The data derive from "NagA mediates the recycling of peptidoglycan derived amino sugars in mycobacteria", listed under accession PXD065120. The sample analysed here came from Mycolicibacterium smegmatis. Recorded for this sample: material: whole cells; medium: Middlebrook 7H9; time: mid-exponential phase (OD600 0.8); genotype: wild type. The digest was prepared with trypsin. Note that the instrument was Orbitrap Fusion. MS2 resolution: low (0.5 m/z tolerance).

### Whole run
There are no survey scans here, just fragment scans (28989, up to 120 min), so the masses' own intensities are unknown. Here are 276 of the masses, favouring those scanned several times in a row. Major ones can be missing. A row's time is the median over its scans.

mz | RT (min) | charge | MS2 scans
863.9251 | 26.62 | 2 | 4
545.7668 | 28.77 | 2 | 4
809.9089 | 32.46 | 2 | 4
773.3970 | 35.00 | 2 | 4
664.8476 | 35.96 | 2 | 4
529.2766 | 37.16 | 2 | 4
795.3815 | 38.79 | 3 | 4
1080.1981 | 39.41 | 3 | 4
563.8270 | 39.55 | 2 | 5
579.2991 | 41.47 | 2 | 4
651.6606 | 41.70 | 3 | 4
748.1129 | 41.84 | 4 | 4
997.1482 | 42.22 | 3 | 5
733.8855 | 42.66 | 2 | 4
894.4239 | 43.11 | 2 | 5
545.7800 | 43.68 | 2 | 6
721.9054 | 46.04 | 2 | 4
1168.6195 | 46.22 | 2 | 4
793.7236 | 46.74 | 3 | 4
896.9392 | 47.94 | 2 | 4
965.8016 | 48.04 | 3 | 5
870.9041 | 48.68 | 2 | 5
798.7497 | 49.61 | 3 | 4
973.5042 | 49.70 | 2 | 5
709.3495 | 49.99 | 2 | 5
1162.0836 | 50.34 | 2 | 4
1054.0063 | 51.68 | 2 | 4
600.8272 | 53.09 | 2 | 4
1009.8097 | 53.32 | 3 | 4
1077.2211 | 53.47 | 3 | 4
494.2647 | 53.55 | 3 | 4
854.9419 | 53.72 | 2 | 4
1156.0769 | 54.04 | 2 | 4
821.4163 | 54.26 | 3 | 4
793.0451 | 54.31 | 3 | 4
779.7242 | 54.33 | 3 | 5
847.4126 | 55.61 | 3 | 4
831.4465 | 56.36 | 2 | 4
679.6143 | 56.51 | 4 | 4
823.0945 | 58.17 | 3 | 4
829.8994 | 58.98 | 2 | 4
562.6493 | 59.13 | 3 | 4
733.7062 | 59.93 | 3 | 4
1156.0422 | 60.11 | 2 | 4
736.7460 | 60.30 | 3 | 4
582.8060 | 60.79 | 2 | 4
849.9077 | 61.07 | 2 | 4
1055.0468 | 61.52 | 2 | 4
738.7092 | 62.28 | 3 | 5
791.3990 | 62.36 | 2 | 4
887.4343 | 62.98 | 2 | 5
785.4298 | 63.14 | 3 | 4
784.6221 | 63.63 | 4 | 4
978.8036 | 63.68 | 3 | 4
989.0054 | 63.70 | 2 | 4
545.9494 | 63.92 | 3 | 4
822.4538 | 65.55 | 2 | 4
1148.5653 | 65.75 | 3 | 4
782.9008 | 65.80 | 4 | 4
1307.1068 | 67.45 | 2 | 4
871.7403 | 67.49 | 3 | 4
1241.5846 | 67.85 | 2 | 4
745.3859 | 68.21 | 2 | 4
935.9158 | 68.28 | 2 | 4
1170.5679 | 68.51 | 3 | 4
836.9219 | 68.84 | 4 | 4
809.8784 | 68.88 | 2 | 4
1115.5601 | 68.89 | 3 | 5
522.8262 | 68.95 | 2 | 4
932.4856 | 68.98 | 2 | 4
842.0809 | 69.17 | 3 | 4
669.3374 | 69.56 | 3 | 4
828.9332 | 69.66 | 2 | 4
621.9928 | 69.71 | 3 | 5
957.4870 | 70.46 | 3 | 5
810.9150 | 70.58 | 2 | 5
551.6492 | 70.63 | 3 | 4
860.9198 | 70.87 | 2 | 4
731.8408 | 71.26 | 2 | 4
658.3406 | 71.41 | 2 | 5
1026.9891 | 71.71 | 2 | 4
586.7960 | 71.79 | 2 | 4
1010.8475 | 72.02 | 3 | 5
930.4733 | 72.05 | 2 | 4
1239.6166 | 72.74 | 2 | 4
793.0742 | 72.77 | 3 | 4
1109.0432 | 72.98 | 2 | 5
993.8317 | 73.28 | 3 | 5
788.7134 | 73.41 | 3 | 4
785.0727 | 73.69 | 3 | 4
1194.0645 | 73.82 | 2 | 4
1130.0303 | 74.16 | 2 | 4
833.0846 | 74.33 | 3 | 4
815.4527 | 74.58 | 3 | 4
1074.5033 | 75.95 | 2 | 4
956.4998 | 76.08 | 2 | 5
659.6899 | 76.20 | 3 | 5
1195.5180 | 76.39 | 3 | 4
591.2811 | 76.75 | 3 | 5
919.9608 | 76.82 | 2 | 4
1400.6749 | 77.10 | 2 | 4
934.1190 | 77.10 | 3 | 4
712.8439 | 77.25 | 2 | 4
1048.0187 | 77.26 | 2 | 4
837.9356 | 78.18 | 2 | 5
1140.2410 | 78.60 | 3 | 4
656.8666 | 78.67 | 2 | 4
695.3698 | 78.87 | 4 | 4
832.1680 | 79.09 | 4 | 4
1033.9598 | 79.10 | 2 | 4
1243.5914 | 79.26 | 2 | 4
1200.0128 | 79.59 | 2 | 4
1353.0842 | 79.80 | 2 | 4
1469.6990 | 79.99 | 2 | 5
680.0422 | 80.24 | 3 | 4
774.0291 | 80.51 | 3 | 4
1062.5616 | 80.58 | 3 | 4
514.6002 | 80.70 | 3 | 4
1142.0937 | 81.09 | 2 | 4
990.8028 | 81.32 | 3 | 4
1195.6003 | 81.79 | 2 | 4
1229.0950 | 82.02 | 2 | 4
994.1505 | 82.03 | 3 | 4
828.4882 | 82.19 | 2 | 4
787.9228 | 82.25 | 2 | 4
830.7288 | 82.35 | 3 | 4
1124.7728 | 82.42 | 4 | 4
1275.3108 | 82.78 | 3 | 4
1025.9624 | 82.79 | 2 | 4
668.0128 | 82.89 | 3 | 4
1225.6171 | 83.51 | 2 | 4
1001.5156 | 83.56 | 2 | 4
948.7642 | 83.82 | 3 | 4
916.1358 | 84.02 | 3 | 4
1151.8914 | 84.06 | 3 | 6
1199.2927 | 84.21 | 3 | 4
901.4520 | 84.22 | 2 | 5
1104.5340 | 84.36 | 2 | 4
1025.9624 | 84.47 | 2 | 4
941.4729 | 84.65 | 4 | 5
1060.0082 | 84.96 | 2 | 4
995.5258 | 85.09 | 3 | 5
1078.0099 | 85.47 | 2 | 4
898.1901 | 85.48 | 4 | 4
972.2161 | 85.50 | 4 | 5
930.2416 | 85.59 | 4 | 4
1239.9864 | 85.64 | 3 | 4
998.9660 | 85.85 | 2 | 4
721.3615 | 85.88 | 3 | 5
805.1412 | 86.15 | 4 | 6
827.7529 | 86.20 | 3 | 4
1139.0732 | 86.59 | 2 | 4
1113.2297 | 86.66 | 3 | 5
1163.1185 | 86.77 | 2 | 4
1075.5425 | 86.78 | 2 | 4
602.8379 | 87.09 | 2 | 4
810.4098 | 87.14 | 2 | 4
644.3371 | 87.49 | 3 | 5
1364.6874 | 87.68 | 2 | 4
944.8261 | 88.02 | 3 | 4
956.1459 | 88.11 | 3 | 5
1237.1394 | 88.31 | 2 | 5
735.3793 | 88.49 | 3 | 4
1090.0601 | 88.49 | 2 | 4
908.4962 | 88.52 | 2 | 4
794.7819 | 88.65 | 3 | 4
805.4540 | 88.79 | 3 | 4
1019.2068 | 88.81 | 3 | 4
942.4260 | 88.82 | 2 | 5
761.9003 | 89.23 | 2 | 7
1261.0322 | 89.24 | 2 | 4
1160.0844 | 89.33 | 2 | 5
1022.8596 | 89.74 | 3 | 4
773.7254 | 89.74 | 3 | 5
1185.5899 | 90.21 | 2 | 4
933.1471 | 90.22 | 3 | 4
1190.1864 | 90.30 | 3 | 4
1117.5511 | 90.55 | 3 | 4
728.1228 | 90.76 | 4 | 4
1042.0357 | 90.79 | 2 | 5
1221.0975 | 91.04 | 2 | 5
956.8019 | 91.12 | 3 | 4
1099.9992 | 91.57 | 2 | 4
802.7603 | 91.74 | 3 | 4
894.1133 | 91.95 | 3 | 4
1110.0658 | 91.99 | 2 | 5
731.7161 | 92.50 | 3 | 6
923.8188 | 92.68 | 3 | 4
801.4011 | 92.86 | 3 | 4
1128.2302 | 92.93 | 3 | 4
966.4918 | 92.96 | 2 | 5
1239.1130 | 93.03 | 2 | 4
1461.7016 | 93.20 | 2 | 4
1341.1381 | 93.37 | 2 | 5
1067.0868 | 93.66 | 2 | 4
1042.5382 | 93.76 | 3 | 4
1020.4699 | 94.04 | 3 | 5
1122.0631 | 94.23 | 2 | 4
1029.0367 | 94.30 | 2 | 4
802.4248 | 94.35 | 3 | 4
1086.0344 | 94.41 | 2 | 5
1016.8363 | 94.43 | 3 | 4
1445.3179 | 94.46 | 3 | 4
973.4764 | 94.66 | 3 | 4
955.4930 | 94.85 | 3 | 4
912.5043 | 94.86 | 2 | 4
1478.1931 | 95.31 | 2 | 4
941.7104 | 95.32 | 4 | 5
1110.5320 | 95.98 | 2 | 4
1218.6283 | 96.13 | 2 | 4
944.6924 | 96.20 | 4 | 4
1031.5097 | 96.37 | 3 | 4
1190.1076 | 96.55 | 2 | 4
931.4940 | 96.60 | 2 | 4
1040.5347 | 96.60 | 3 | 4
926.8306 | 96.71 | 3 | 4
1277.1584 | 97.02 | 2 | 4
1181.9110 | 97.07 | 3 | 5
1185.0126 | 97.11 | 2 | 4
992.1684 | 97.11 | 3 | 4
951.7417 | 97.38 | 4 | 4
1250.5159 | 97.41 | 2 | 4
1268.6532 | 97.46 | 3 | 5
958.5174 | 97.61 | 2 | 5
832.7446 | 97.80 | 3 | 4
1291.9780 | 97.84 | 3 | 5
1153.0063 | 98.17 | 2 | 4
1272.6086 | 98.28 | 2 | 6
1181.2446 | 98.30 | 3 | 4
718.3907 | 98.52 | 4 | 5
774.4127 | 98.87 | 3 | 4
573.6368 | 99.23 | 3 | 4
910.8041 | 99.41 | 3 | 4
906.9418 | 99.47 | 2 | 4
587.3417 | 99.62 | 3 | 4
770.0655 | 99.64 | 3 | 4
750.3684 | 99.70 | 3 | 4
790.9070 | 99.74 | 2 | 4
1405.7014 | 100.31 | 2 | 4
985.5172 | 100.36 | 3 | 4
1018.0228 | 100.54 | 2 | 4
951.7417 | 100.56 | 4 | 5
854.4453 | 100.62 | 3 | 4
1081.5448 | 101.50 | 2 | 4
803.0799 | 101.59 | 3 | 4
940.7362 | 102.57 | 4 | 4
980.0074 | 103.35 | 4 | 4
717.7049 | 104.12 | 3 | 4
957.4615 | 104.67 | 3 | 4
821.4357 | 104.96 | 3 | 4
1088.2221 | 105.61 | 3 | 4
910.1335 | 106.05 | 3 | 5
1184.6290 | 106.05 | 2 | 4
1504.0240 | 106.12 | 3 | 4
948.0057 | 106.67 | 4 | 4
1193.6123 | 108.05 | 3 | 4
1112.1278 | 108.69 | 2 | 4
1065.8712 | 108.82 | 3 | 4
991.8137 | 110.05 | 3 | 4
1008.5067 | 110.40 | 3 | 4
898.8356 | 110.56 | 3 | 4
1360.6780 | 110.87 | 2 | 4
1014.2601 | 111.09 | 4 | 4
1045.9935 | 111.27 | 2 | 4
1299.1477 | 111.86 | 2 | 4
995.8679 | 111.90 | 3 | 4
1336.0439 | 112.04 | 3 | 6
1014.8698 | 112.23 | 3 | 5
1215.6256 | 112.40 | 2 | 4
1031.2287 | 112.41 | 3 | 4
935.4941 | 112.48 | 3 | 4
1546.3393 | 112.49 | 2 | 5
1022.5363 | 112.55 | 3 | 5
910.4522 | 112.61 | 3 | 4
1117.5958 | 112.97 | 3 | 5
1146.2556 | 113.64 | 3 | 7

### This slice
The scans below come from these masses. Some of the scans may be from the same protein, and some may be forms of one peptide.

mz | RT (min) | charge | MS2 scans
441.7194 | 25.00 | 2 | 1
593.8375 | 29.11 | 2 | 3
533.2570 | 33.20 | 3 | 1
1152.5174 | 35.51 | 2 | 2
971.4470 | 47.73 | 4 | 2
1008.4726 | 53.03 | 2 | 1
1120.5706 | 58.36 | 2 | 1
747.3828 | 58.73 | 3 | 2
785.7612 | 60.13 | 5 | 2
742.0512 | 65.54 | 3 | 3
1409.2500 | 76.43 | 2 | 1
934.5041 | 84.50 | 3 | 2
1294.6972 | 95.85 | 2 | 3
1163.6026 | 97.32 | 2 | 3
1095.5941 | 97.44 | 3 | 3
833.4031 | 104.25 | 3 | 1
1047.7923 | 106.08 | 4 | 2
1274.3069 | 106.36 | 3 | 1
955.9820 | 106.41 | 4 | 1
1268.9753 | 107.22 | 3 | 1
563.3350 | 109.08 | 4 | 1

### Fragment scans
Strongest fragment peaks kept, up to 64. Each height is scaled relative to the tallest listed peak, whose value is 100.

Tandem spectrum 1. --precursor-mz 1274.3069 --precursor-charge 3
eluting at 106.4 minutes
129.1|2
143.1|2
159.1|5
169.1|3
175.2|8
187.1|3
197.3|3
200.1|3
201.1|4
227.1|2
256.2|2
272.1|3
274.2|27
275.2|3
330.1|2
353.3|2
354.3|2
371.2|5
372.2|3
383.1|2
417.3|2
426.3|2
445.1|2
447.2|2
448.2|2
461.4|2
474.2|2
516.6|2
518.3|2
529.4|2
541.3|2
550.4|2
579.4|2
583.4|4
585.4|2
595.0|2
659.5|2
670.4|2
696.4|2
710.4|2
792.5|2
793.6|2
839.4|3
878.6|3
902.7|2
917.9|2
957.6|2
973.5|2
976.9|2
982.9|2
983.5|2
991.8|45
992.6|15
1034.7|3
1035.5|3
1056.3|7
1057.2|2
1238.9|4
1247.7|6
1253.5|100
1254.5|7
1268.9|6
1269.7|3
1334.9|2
Likeliest peptide: GITVLGDRPPM(+15.99)VSVTNADPERIYELLEEFSSDVR (prob. 90%)
What each peak is:
ion	m/z
y16^2	991.8
y2	274.2
y1	175.2
y14^2	878.6
y7	839.4
b3	272.1
y2-18	256.2
b6	541.3
b13^2	670.4
a2	143.1

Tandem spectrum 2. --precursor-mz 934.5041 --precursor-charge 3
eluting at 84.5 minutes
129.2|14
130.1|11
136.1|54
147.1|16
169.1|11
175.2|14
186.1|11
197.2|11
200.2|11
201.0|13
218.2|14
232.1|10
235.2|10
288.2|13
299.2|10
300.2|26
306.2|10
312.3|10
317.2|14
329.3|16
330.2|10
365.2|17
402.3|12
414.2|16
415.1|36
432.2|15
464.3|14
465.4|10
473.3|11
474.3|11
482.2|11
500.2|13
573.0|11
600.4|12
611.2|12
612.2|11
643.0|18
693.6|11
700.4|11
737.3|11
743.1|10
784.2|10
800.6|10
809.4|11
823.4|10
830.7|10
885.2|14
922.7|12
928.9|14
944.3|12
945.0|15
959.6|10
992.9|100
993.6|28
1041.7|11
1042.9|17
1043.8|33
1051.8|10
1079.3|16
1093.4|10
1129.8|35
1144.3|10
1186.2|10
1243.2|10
Likeliest peptide: QGMDLTATPPVAVAGHSQGVLAVQALAAK (prob. 90%)
What each peak is:
ion	m/z
y21^2	992.9
b4-17	415.1
b3-17	300.2
y1	147.1
b4-18	414.2
b4	432.2
y2	218.2
b3	317.2
y20^2	944.3
y4	402.3
y7	700.4
y2-18	200.2
b2	186.1
y5	473.3
b2-17	169.1
b3-18	299.2
b20^2	959.6
y26^2	1243.2
b22^2	1051.8

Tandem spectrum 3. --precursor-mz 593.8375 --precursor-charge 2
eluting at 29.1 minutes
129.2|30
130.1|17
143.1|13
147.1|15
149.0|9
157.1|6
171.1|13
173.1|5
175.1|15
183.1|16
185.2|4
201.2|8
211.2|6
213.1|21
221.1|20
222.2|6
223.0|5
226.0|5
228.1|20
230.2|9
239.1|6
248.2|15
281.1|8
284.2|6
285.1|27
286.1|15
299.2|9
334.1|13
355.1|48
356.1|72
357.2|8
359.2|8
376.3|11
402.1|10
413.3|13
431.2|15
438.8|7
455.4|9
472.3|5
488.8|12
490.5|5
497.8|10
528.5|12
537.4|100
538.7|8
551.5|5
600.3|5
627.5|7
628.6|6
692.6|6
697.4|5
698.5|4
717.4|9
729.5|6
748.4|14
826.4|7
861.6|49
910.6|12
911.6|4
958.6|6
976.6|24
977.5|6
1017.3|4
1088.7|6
Likeliest peptide: LPDGSVKLETK (prob. 99%)
What each peak is:
ion	m/z
y10^2	537.4
y8	861.6
a4	355.1
y1-18	129.2
y9	976.6
a2	183.1
y1	147.1
y2	248.2
y8^2	431.2
y9^2	488.8
y10-18^2	528.5
y2-18	230.2
y6	717.4
y9-18	958.6
y9 M+1	977.5
b2	211.2
b6-18	551.5
y5-18	600.3
b7	697.4
y4-18	472.3
y4	490.5

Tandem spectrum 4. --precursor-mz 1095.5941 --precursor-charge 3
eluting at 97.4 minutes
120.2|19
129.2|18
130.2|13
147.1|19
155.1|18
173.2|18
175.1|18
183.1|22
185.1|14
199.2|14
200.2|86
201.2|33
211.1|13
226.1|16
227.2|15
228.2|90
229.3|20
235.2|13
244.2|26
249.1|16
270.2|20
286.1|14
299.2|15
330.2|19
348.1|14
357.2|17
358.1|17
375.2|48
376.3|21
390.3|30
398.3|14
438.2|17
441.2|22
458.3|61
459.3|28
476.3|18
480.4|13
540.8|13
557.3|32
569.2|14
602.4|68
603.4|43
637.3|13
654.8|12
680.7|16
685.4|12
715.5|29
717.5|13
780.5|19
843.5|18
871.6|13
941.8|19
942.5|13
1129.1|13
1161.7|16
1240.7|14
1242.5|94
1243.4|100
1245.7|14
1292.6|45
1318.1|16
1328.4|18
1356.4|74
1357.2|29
Likeliest peptide: NLFTVGAVPEVARPWSSYAPTVVKLPDGSVK (prob. 90%)
What each peak is:
ion	m/z
y23^2	1242.5
b2	228.2
a2	200.2
y6	602.4
b4-18	458.3
b3	375.2
b5-18	557.3
y4	390.3
y7	715.5
immonium F	120.2
y1	147.1
y8	843.5
b4	476.3
y1-18	129.2
b3-18	357.2
y9	942.5
y21^2	1129.1
b7-18	685.4

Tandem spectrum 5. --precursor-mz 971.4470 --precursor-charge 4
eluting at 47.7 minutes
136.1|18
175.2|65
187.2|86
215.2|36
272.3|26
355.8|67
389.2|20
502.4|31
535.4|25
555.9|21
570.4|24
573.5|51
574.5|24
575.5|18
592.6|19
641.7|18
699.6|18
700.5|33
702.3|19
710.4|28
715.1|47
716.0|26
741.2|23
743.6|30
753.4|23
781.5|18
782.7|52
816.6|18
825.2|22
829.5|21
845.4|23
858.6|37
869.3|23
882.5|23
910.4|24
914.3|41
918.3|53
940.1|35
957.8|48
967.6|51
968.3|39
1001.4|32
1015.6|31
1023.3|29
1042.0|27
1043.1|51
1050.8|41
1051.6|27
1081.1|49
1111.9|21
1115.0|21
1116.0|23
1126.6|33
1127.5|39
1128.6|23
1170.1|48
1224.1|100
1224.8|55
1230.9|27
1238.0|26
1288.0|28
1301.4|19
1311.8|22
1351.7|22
Likeliest peptide: TIYEHDRVPAGWNDESGSDRTADGNAADTAHALVDR (prob. 90%)
What each peak is:
ion	m/z
a2	187.2
y6^2	355.8
y1	175.2
y5	573.5
y21^2	1050.8
b23^3	858.6
b2	215.2
y32^3	1126.6
b28^3	1001.4
y4	502.4
y6	710.4
y2-18	272.3
y5 M+1	574.5
y11^2	570.4
y8	882.5
y22^2	1115.0
y3	389.2
y7	781.5
immonium Y	136.1

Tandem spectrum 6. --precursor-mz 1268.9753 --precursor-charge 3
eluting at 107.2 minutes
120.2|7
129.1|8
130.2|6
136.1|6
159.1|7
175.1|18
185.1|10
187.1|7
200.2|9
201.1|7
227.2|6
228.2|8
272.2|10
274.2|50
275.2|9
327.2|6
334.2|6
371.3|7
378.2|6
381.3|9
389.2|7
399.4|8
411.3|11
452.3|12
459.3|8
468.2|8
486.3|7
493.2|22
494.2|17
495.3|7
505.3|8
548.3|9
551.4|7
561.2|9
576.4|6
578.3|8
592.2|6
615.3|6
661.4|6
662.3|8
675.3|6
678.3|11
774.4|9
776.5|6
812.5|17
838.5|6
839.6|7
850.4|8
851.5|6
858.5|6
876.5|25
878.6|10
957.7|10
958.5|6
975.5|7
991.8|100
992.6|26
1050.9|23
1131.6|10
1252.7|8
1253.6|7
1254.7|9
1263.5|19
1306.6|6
Relative to scan 1, the neutral mass is about 15.99 Da lighter. The peaks in common include that scan's b3, y1, y2, y7, y14^2 and y16^2.
Likeliest peptide: GITVLGDRPPMVSVTNADPERIYELLEEFSSDVR (prob. 90%)
What each peak is:
ion	m/z
y16^2	991.8
y2	274.2
y27^3	1050.9
y1	175.1
b8	812.5
y14^2	878.6
b3	272.2
y4-17	459.3
y3	389.2
y7	839.6
immonium F	120.2
immonium Y	136.1

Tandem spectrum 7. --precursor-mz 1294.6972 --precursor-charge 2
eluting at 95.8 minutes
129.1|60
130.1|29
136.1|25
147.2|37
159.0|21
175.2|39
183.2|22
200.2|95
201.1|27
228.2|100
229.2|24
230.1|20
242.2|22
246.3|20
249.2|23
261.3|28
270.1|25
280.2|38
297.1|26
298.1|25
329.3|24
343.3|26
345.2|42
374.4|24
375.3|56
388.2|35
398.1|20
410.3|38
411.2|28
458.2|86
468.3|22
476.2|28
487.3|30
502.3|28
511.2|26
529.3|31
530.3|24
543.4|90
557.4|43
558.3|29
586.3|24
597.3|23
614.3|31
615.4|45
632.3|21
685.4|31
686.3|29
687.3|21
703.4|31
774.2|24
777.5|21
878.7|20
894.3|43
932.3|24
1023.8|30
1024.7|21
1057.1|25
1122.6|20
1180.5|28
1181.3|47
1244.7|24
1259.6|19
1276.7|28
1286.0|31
Compared with scan 4, this peptide measures about 696.38 Da lighter. The peaks in common include that scan's b2, b3, b4 and y1. Moved by the same mass, divided by the ion's charge: that scan's y9 to 246.3 (y2 here), y23^2 to 894.3 (y16^2 here).
Likeliest peptide: NLFTVGAVPEVARPWSSYAPTVVK (prob. 99%)
What each peak is:
ion	m/z
b2	228.2
a2	200.2
y5	543.4
b4-18	458.2
y1-18	129.1
b3	375.3
y22^2	1181.3
b6-17	615.4
y16^2	894.3
b5-18	557.4
y3	345.2
y1	147.2
b7-18	685.4
b7	703.4
p-18^2	1286.0
y6 or b6-18	614.3
b19^2	1023.8
b4	476.2
y20^2	1057.1
immonium Y	136.1
y6-17	597.3
b6	632.3
y7	777.5
y2	246.3

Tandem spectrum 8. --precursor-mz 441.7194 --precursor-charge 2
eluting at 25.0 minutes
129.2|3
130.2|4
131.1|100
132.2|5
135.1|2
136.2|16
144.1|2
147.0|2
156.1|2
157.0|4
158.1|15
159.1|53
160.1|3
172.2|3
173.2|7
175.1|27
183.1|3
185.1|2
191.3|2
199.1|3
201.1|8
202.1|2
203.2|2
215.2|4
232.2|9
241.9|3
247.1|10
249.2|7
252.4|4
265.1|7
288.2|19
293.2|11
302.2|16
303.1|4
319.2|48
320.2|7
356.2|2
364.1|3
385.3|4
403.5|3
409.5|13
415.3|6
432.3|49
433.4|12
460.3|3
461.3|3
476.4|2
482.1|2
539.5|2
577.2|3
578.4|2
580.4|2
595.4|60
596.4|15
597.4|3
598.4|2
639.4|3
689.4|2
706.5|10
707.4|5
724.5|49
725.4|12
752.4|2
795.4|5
Likeliest peptide: SAEYLSGR (prob. 99%)
What each peak is:
ion	m/z
a2	131.1
y5	595.4
b2	159.1
y4	432.3
y6	724.5
y3	319.2
y1	175.1
b3	288.2
y3-17	302.2
immonium Y	136.2
y1-17	158.1
y5 M+1	596.4
y4 M+1	433.4
y6 M+1	725.4
y2	232.2
y4-17	415.3
y7	795.4
y2-17	215.2

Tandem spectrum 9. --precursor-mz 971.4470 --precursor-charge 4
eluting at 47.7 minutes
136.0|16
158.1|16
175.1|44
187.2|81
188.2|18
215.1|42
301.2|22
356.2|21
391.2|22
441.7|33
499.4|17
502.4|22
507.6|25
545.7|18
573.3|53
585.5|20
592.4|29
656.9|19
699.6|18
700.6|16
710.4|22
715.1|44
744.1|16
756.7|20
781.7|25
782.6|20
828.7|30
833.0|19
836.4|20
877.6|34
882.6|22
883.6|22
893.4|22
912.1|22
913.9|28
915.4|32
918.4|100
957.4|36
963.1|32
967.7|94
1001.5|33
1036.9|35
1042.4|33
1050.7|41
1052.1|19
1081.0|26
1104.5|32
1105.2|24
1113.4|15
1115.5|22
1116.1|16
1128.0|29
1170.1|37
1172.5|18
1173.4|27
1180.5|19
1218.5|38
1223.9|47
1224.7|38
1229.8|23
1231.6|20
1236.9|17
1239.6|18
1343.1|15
Same precursor as scan 5 and at about the same time. The peaks in common include that scan's y1, y4, y5, y6, y7, y8, y21^2 and y22^2.
Likeliest peptide: TIYEHDRVPAGWNDESGSDRTADGNAADTAHALVDR (prob. 99%)
What each peak is:
ion	m/z
a2	187.2
y5	573.3
y34^3	1223.9
y1	175.1
b2	215.1
y21^2	1050.7
y28^3	957.4
b24^3 or y17^2	877.6
y8^2	441.7
b28^3	1001.5
y30^3	1042.4
b7	915.4
b27^3	963.1
b31^3	1104.5
b32^3	1128.0
y7	781.7
y24^2 or b22^2	1229.8
y7^2	391.2
y8	882.6
y4	502.4
y6	710.4
y22^2	1115.5
b11	1239.6
y23^2	1172.5
y9^2	499.4
immonium Y	136.0
y1-17	158.1

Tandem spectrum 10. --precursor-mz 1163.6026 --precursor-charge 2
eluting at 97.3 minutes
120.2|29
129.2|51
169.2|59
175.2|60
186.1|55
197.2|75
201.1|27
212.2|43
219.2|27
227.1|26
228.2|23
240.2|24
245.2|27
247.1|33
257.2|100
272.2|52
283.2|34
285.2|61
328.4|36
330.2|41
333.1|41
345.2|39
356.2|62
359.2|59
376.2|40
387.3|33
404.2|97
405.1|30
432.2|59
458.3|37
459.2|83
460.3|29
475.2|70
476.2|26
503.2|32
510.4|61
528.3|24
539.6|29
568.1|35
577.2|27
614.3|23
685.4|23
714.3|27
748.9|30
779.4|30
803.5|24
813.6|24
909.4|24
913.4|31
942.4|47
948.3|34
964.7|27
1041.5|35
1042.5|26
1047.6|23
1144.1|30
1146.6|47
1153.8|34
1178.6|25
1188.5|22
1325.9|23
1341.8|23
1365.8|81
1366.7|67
Likeliest peptide: GGAVFAPVFDPVQVEVGFHTPR (prob. 99%)
What each peak is:
ion	m/z
a4	257.2
y12	1365.8
y12 M+1	1366.7
y4	510.4
b4	285.2
y1	175.2
b5	432.2
b3	186.1
y2	272.2
y8	942.4
y9	1041.5
y17^2	948.3
b6	503.2
immonium F	120.2
y6	714.3
y9 M+1	1042.5
y7	813.6

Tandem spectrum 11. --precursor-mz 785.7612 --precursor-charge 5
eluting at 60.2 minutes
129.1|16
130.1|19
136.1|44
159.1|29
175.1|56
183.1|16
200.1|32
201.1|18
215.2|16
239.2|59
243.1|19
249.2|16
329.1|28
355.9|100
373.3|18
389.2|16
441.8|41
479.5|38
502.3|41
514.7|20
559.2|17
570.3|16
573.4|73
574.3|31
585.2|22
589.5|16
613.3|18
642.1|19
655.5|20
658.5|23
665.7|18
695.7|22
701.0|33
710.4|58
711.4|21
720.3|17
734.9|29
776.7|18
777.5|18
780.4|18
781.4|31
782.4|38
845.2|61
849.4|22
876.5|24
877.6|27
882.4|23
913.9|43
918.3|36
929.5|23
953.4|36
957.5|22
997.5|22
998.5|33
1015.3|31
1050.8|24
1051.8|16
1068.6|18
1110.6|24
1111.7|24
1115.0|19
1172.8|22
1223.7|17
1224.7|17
Compared with scan 5, this peptide measures about 42.01 Da heavier. The peaks in common include scan 5's y4, y5, y6, y6^2, y7, y11^2, y21^2 and y22^2. Shifted by that mass, divided by the ion's charge: scan 5's b28^3 to 1015.3.
Likeliest peptide: (+42.01)-TIYEHDRVPAGWNDESGSDRTADGNAADTAHALVDR (prob. 99%)
What each peak is:
ion	m/z
y6^2	355.9
y5	573.4
y6	710.4
y1	175.1
immonium Y	136.1
y8^2	441.8
y4	502.3
b7^2	479.5
b26^3	953.4
y21^3	701.0
y5 M+1	574.3
y7	781.4
b28^3	1015.3
immonium W	159.1
y17^2	877.6
y21^2	1050.8
y8 or y25^3	882.4
b25^3 or a7	929.5
y9	997.5
b7	957.5
y23^2	1172.8
y6 M+1	711.4
y22^2	1115.0
y10	1068.6
y34^3	1223.7
y11^2	570.3
y3	389.2

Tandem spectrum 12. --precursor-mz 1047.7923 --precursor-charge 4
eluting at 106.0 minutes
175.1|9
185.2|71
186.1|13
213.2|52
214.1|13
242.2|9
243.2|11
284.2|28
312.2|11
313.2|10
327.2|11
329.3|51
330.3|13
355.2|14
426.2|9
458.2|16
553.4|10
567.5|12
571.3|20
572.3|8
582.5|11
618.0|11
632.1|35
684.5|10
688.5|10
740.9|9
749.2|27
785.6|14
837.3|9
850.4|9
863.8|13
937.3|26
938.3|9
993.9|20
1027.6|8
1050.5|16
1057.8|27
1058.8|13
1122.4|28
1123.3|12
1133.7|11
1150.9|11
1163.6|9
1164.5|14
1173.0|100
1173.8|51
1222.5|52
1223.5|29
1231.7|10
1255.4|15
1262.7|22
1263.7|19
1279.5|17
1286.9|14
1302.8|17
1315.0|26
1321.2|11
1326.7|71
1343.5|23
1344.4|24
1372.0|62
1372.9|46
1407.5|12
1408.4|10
Likeliest peptide: IVAAAANAGHWAELAGGGQVTEQIFNDRIAELETLLEPGR (prob. 99%)
What each peak is:
ion	m/z
y20^2	1173.0
a2	185.2
y25^2	1372.0
b2	213.2
y21^2	1222.5
y3	329.3
b13^2	632.1
b3	284.2
y19^2	1122.4
y13^2	749.2
y18^2	1057.8
y23^2	1315.0
y24^2	1343.5
b13	1262.7
y5	571.3
b13 M+1	1263.7
y4	458.2
y7	785.6
b4	355.2
y26^2	1407.5
b12^2	567.5
y31^3	1150.9
y3-17	312.2
b12	1133.7
y6	684.5
b14^2	688.5
y1	175.1
b5	426.2
y5 M+1	572.3
y9	1027.6

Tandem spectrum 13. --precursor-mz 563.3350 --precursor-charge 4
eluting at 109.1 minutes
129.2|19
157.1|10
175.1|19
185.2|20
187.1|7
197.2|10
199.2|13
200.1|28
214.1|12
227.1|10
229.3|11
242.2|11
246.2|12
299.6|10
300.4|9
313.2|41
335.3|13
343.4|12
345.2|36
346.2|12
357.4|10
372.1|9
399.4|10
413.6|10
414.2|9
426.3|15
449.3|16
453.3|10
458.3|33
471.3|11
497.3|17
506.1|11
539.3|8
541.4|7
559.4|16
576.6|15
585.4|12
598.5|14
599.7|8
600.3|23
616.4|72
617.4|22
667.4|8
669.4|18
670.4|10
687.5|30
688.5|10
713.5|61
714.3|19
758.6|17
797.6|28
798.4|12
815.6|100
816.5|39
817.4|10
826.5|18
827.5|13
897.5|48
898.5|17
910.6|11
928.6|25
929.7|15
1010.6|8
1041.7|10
Likeliest peptide: GAKDVELLALAQLIGAAGTLVAR (prob. 99%)
What each peak is:
ion	m/z
y9	815.6
y6	616.4
b9	897.5
y9 M+1	816.5
y3	345.2
y4	458.3
y7	687.5
y10	928.6
b6	600.3
y6 M+1	617.4
y1	175.1
b2 or b3^2	129.2
b8	826.5
y7-18	669.4
y8	758.6
b9 M+1	898.5
y5	559.4
b9^2	449.3
y10 M+1	929.7
y2	246.2
y12^2	585.4
y10-18	910.6
b5	471.3
b10^2	506.1
a3 or y2-17	229.3
b5-18	453.3
y1-18	157.1
y7 M+1	688.5
b7^2	357.4
y11	1041.7
y7-18 M+1	670.4
b4	372.1
b10	1010.6
b4^2	187.1

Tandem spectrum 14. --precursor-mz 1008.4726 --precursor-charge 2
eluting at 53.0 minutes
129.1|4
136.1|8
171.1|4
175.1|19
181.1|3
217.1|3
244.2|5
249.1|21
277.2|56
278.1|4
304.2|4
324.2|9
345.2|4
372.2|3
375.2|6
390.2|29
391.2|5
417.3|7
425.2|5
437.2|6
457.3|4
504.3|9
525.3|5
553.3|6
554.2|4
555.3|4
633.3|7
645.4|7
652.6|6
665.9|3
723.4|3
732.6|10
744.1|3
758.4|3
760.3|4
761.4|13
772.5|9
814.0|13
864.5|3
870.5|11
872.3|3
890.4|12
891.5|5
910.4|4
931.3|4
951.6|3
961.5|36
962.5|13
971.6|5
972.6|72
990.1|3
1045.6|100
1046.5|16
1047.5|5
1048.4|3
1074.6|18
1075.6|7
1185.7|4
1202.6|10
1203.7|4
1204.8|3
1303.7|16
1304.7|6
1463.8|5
Likeliest peptide: FELYC(+57.02)TQIAEKEEAER (prob. 99%)
What each peak is:
ion	m/z
b2	277.2
y8	961.5
b3	390.2
a2	249.1
y1	175.1
y9	1074.6
y11	1303.7
y13^2	814.0
y8 M+1	962.5
y6	761.4
y7	890.4
y14^2	870.5
y10	1202.6
y12^2	732.6
y4	504.3
immonium Y	136.1
y5	633.3
y9 M+1	1075.6
b4	553.3
y3	375.2
y11 M+1	1304.7
y7 M+1	891.5
y12	1463.8
b3 M+1	391.2
a4	525.3
y2	304.2
y10 M+1	1203.7
y10-17	1185.7
b3-18	372.2

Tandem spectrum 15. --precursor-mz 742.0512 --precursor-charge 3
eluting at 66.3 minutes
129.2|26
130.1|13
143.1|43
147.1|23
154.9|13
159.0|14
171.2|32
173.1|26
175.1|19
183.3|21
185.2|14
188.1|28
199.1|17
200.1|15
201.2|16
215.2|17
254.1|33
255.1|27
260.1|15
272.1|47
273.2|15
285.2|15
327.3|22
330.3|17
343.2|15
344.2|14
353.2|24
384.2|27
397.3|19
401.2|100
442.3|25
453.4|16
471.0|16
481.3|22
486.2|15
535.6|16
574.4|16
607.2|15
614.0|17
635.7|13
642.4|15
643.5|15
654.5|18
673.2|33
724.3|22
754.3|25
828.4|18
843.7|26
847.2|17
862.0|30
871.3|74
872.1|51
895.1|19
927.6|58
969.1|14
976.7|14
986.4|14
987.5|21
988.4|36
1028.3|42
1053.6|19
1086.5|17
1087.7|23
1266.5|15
Against scan 6, this peptide measures about 1580.77 Da lighter. Shared peaks include scan 6's b3 and y1. Shifted by that mass, divided by the ion's charge: scan 6's y16^2 to 201.2 (y3^2 here).
Likeliest peptide: GITVLGDRPPMVSVTNADPER (prob. 90%)
What each peak is:
ion	m/z
y3	401.2
y16^2	871.3
y17^2	927.6
b3	272.1
a2	143.1
y9	988.4
b3-18	254.1
b2	171.2
y16-18^2	862.0
y3-17	384.2
b4-18	353.2
y10	1087.7
y1	175.1
y3^2	201.2
a4	343.2

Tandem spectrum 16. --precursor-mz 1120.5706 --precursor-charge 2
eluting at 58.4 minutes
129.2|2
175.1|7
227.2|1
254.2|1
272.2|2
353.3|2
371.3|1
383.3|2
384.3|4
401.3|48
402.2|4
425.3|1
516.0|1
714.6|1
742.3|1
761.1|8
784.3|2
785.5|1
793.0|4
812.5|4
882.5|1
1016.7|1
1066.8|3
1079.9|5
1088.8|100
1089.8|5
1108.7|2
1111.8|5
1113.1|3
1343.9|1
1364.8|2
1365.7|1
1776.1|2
Relative to scan 15, the neutral mass is about 15.99 Da heavier. Shared peaks include that scan's b3, y1 and y3.
Likeliest peptide: GITVLGDRPPM(+15.99)VSVTNADPER (prob. 90%)
What each peak is:
ion	m/z
y3	401.3
y1	175.1
p-18^2	1111.8
y14^2	793.0
y3-17	384.3
y3 M+1	402.2
b8	812.5
b3	272.2
b4-18	353.3
b3-18	254.2
b4	371.3

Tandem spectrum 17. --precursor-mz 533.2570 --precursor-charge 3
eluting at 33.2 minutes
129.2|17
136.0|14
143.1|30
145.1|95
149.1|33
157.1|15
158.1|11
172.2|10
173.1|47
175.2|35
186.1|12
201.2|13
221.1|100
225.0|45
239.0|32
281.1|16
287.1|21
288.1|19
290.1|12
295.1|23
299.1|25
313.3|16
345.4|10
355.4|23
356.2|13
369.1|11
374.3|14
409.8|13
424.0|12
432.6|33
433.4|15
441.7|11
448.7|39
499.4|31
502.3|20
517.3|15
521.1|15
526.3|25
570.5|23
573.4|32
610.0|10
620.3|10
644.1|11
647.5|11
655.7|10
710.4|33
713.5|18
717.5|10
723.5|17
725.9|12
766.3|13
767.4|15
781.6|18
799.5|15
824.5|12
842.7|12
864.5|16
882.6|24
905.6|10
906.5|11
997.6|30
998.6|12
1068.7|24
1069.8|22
Relative to scan 5, this peptide measures about 2285.01 Da lighter. Shared peaks include scan 5's y1, y4, y5, y6, y7, y8 and y11^2.
Likeliest peptide: TADGNAADTAHALVDR (prob. 99%)
What each peak is:
ion	m/z
a2	145.1
b2	173.1
y1	175.2
y6	710.4
y5	573.4
y9^2	499.4
y9	997.6
y10	1068.7
y8	882.6
y11^2	570.5
y4	502.3
y14^2	713.5
y7	781.6
y1-18	157.1
y9 M+1	998.6
y2	290.1

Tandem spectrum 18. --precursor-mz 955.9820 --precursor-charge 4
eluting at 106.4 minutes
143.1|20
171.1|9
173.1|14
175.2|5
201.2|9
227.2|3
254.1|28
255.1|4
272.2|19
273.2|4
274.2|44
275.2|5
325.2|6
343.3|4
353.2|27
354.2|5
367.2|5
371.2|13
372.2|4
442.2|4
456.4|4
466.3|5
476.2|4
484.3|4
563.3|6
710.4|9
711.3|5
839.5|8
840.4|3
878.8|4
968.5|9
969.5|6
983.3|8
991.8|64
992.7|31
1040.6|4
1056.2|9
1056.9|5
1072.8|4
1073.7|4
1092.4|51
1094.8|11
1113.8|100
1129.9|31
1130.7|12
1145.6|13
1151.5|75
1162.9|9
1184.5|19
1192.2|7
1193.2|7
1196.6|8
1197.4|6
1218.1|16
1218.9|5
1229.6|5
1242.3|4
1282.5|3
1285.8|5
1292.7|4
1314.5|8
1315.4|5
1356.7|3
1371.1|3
Same neutral mass as scan 1, in a different charge state and at about the same time. The peaks in common include that scan's b3, y1, y2, y7 and y16^2.
Likeliest peptide: GITVLGDRPPM(+15.99)VSVTNADPERIYELLEEFSSDVR (prob. 99%)
What each peak is:
ion	m/z
y16^2	991.8
y2	274.2
b3-18	254.1
b4-18	353.2
a2	143.1
b3	272.2
b4	371.2
y27^3	1056.2
y6	710.4
b2	171.1
y8	968.5
y7	839.5
y20^2	1192.2
y5	563.3
y8 M+1	969.5
b4-18 M+1	354.2
y1	175.2
y6 M+1	711.3
b5-18	466.3
y4	476.2
a5	456.4
a4	343.3
b5	484.3
y7 M+1	840.4

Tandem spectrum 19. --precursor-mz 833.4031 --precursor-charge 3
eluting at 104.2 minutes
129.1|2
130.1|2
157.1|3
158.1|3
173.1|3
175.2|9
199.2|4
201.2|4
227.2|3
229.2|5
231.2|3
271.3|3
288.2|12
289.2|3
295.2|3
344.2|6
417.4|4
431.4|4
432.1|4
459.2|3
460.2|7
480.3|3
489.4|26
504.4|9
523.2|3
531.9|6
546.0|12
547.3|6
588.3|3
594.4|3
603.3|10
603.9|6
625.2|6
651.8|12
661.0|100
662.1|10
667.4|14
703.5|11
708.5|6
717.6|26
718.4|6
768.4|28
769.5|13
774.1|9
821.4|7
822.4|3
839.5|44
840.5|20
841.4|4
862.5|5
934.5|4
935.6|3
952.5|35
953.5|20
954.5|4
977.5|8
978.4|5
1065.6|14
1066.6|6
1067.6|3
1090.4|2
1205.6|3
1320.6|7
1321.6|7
Likeliest peptide: AGGHHSWEDLDDLLLATYSELR (prob. 99%)
What each peak is:
ion	m/z
b12^2	661.0
y7	839.5
y8	952.5
y6	768.4
b9^2	489.4
b13^2	717.6
y7 M+1	840.5
y8 M+1	953.5
y9	1065.6
y5	667.4
y6 M+1	769.5
y2	288.2
b12-18^2	651.8
b10^2	546.0
b11^2	603.3
y4	504.4
y1	175.2
b14^2	774.1
b9	977.5
b12	1320.6
b5	460.2
b12 M+1	1321.6
b6	547.3
y9 M+1	1066.6
b8	862.5
b9 M+1	978.4
y3	417.4
y8-18	934.5
b11-18^2	594.4
y1-18	157.1
y2-17	271.3
b11	1205.6
a4	295.2
b10	1090.4
b2	129.1

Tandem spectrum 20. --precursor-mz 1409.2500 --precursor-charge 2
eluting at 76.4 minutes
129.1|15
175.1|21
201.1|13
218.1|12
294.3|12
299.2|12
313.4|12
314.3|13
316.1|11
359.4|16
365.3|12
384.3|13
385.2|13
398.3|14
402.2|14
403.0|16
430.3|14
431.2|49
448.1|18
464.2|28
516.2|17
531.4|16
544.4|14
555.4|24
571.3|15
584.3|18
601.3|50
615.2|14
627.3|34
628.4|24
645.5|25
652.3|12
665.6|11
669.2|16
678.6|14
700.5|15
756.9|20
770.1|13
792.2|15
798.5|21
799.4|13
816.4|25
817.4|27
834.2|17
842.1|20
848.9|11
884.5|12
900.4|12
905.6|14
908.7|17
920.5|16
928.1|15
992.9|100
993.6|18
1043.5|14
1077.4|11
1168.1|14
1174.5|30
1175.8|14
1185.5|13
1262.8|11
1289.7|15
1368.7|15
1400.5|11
Against scan 2, the neutral mass is about 15.99 Da heavier. Recurring here: that scan's y2, y4, y7 and y21^2. Shifted by that mass: that scan's b4 to 448.1.
Likeliest peptide: QGM(+15.99)DLTATPPVAVAGHSQGVLAVQALAAK (prob. 90%)
What each peak is:
ion	m/z
y21^2	992.9
y6	601.3
b4-17	431.2
b8-17	817.4
y6-17	584.3
b4	448.1
b8	834.2
y7	700.5
y1-18	129.1
b14	1368.7
y4	402.2
y4-17	385.2
y4-18	384.3
y2-17	201.1
y2	218.1
y9	884.5
b3-17	316.1
p-18^2	1400.5

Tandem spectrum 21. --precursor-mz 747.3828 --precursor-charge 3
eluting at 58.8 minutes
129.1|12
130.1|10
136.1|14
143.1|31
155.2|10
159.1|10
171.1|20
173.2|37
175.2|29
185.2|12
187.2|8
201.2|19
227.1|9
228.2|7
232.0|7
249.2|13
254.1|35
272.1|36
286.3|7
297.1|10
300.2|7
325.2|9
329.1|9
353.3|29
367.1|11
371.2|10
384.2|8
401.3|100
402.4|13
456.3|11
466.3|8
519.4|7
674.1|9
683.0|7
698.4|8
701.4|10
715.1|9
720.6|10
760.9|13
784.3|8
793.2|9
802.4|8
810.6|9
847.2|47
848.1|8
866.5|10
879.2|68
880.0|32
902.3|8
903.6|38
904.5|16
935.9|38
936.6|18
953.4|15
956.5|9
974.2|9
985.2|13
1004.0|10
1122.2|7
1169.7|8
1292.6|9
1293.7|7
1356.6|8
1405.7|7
The same neutral mass as scan 16, at another charge and at about the same time. Shared peaks include scan 16's b3, b4, y1, y3 and y14^2.
Likeliest peptide: GITVLGDRPPM(+15.99)VSVTNADPER (prob. 99%)
What each peak is:
ion	m/z
y3	401.3
y16^2	879.2
y17^2	935.9
b3	272.1
b3-18	254.1
a2	143.1
b4-18	353.3
y1	175.2
b2	171.1
y3^2	201.2
y18^2	985.2
y3 M+1	402.4
a5	456.3
b4	371.2
y6	701.4
y13^2	715.1
y14^2	793.2
b5-18	466.3
y7	802.4
y3-17	384.2
y2-18	286.3

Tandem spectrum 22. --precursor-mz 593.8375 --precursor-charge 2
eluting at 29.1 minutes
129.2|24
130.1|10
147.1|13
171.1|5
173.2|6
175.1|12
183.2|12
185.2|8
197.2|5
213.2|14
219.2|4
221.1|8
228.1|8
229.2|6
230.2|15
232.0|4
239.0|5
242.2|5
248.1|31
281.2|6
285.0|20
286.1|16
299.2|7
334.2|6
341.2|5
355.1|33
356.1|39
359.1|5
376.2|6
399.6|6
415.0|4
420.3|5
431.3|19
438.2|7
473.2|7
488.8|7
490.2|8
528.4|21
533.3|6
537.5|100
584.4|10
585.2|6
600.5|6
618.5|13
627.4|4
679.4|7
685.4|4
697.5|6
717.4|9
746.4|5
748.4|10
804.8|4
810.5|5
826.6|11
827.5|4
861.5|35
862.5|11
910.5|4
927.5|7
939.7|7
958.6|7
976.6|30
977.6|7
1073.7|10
The same precursor as scan 3 and at about the same time. Shared peaks include scan 3's y2, y4, y6, y8, y8^2, y9, y9^2 and y10^2.
Likeliest peptide: LPDGSVKLETK (prob. 99%)
What each peak is:
ion	m/z
y10^2	537.5
y8	861.5
y2	248.1
y9	976.6
y1-18	129.2
y10-18^2	528.4
y8^2	431.3
y2-18	230.2
y1	147.1
y5	618.5
a2	183.2
y8 M+1	862.5
y10	1073.7
y6	717.4
y4	490.2
y9^2	488.8
b9	939.7
y9-18	958.6
y9 M+1	977.6
b7-18	679.4
y4-17	473.2
y5-18	600.5
b7	697.5
b8	810.5

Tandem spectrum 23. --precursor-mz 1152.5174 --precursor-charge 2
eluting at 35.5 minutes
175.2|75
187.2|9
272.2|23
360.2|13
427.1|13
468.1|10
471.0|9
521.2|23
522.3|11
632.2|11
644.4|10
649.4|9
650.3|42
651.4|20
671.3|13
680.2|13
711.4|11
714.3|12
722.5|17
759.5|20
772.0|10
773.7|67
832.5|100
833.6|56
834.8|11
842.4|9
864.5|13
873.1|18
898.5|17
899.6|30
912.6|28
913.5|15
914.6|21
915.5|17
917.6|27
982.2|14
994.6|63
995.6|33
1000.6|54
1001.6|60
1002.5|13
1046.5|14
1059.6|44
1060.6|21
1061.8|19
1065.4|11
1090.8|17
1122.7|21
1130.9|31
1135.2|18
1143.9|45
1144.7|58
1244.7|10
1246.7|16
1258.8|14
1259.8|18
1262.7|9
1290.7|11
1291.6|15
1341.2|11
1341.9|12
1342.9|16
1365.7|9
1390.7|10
Likeliest peptide: TIYEHDRVPAGWNDESGSDR (prob. 99%)
What each peak is:
ion	m/z
y1	175.2
y14^2	773.7
p-18^2	1143.9
y6	650.3
y16^2	899.6
y2-18	272.2
y5	521.2
y10	1122.7
b6	759.5
y6 M+1	651.4
b7-17	898.5
b3-18 or y3-17	360.2
y9	1065.4
y5 M+1	522.3
y12	1290.7
b5	644.4
a2	187.2

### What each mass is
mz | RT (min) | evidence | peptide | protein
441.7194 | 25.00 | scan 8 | SAEYLSGR | Fatty acid synthase (I7GCU8)
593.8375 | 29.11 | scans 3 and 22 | LPDGSVKLETK | Fatty acid synthase (I7GCU8)
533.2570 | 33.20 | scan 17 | TADGNAADTAHALVDR | Fatty acid synthase (I7GCU8)
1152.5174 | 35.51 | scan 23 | TIYEHDRVPAGWNDESGSDR | Fatty acid synthase (I7GCU8)
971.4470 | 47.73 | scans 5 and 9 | TIYEHDRVPAGWNDESGSDRTADGNAADTAHALVDR | Fatty acid synthase (I7GCU8)
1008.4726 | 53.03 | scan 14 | FELYC(+57.02)TQIAEKEEAER | Fatty acid synthase (I7GCU8)
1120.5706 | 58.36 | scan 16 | GITVLGDRPPM(+15.99)VSVTNADPER | Fatty acid synthase (I7GCU8)
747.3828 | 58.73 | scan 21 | GITVLGDRPPM(+15.99)VSVTNADPER | Fatty acid synthase (I7GCU8)
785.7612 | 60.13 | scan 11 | (+42.01)-TIYEHDRVPAGWNDESGSDRTADGNAADTAHALVDR | Fatty acid synthase (I7GCU8)
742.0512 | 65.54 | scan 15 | GITVLGDRPPMVSVTNADPER | Fatty acid synthase (I7GCU8)
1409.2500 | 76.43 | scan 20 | QGM(+15.99)DLTATPPVAVAGHSQGVLAVQALAAK | Fatty acid synthase (I7GCU8)
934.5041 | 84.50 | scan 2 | QGMDLTATPPVAVAGHSQGVLAVQALAAK | Fatty acid synthase (I7GCU8)
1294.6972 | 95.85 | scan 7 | NLFTVGAVPEVARPWSSYAPTVVK | Fatty acid synthase (I7GCU8)
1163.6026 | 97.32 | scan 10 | GGAVFAPVFDPVQVEVGFHTPR | Fatty acid synthase (I7GCU8)
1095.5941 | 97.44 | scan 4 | NLFTVGAVPEVARPWSSYAPTVVKLPDGSVK | Fatty acid synthase (I7GCU8)
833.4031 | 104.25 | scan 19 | AGGHHSWEDLDDLLLATYSELR | Fatty acid synthase (I7GCU8)
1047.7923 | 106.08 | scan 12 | IVAAAANAGHWAELAGGGQVTEQIFNDRIAELETLLEPGR | Fatty acid synthase (I7GCU8)
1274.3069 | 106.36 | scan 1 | GITVLGDRPPM(+15.99)VSVTNADPERIYELLEEFSSDVR | Fatty acid synthase (I7GCU8)
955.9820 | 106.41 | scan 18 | GITVLGDRPPM(+15.99)VSVTNADPERIYELLEEFSSDVR | Fatty acid synthase (I7GCU8)
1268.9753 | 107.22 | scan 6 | GITVLGDRPPMVSVTNADPERIYELLEEFSSDVR | Fatty acid synthase (I7GCU8)
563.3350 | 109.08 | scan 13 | GAKDVELLALAQLIGAAGTLVAR | Fatty acid synthase (I7GCU8)

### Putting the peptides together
- Scans 1, 2, 3, 4, 5, 6, 7, 8, 9, 10, 11, 12, 13, 14, 15, 16, 17, 18, 19, 20, 21, 22 and 23: 15 peptides of Fatty acid synthase (MSMEI_4637, I7GCU8). These scans cover residues 2-37, 143-194, 197-230, 258-273, 279-300, 386-420, 444-483, 581-602 and 621-628 of its 3089 residues.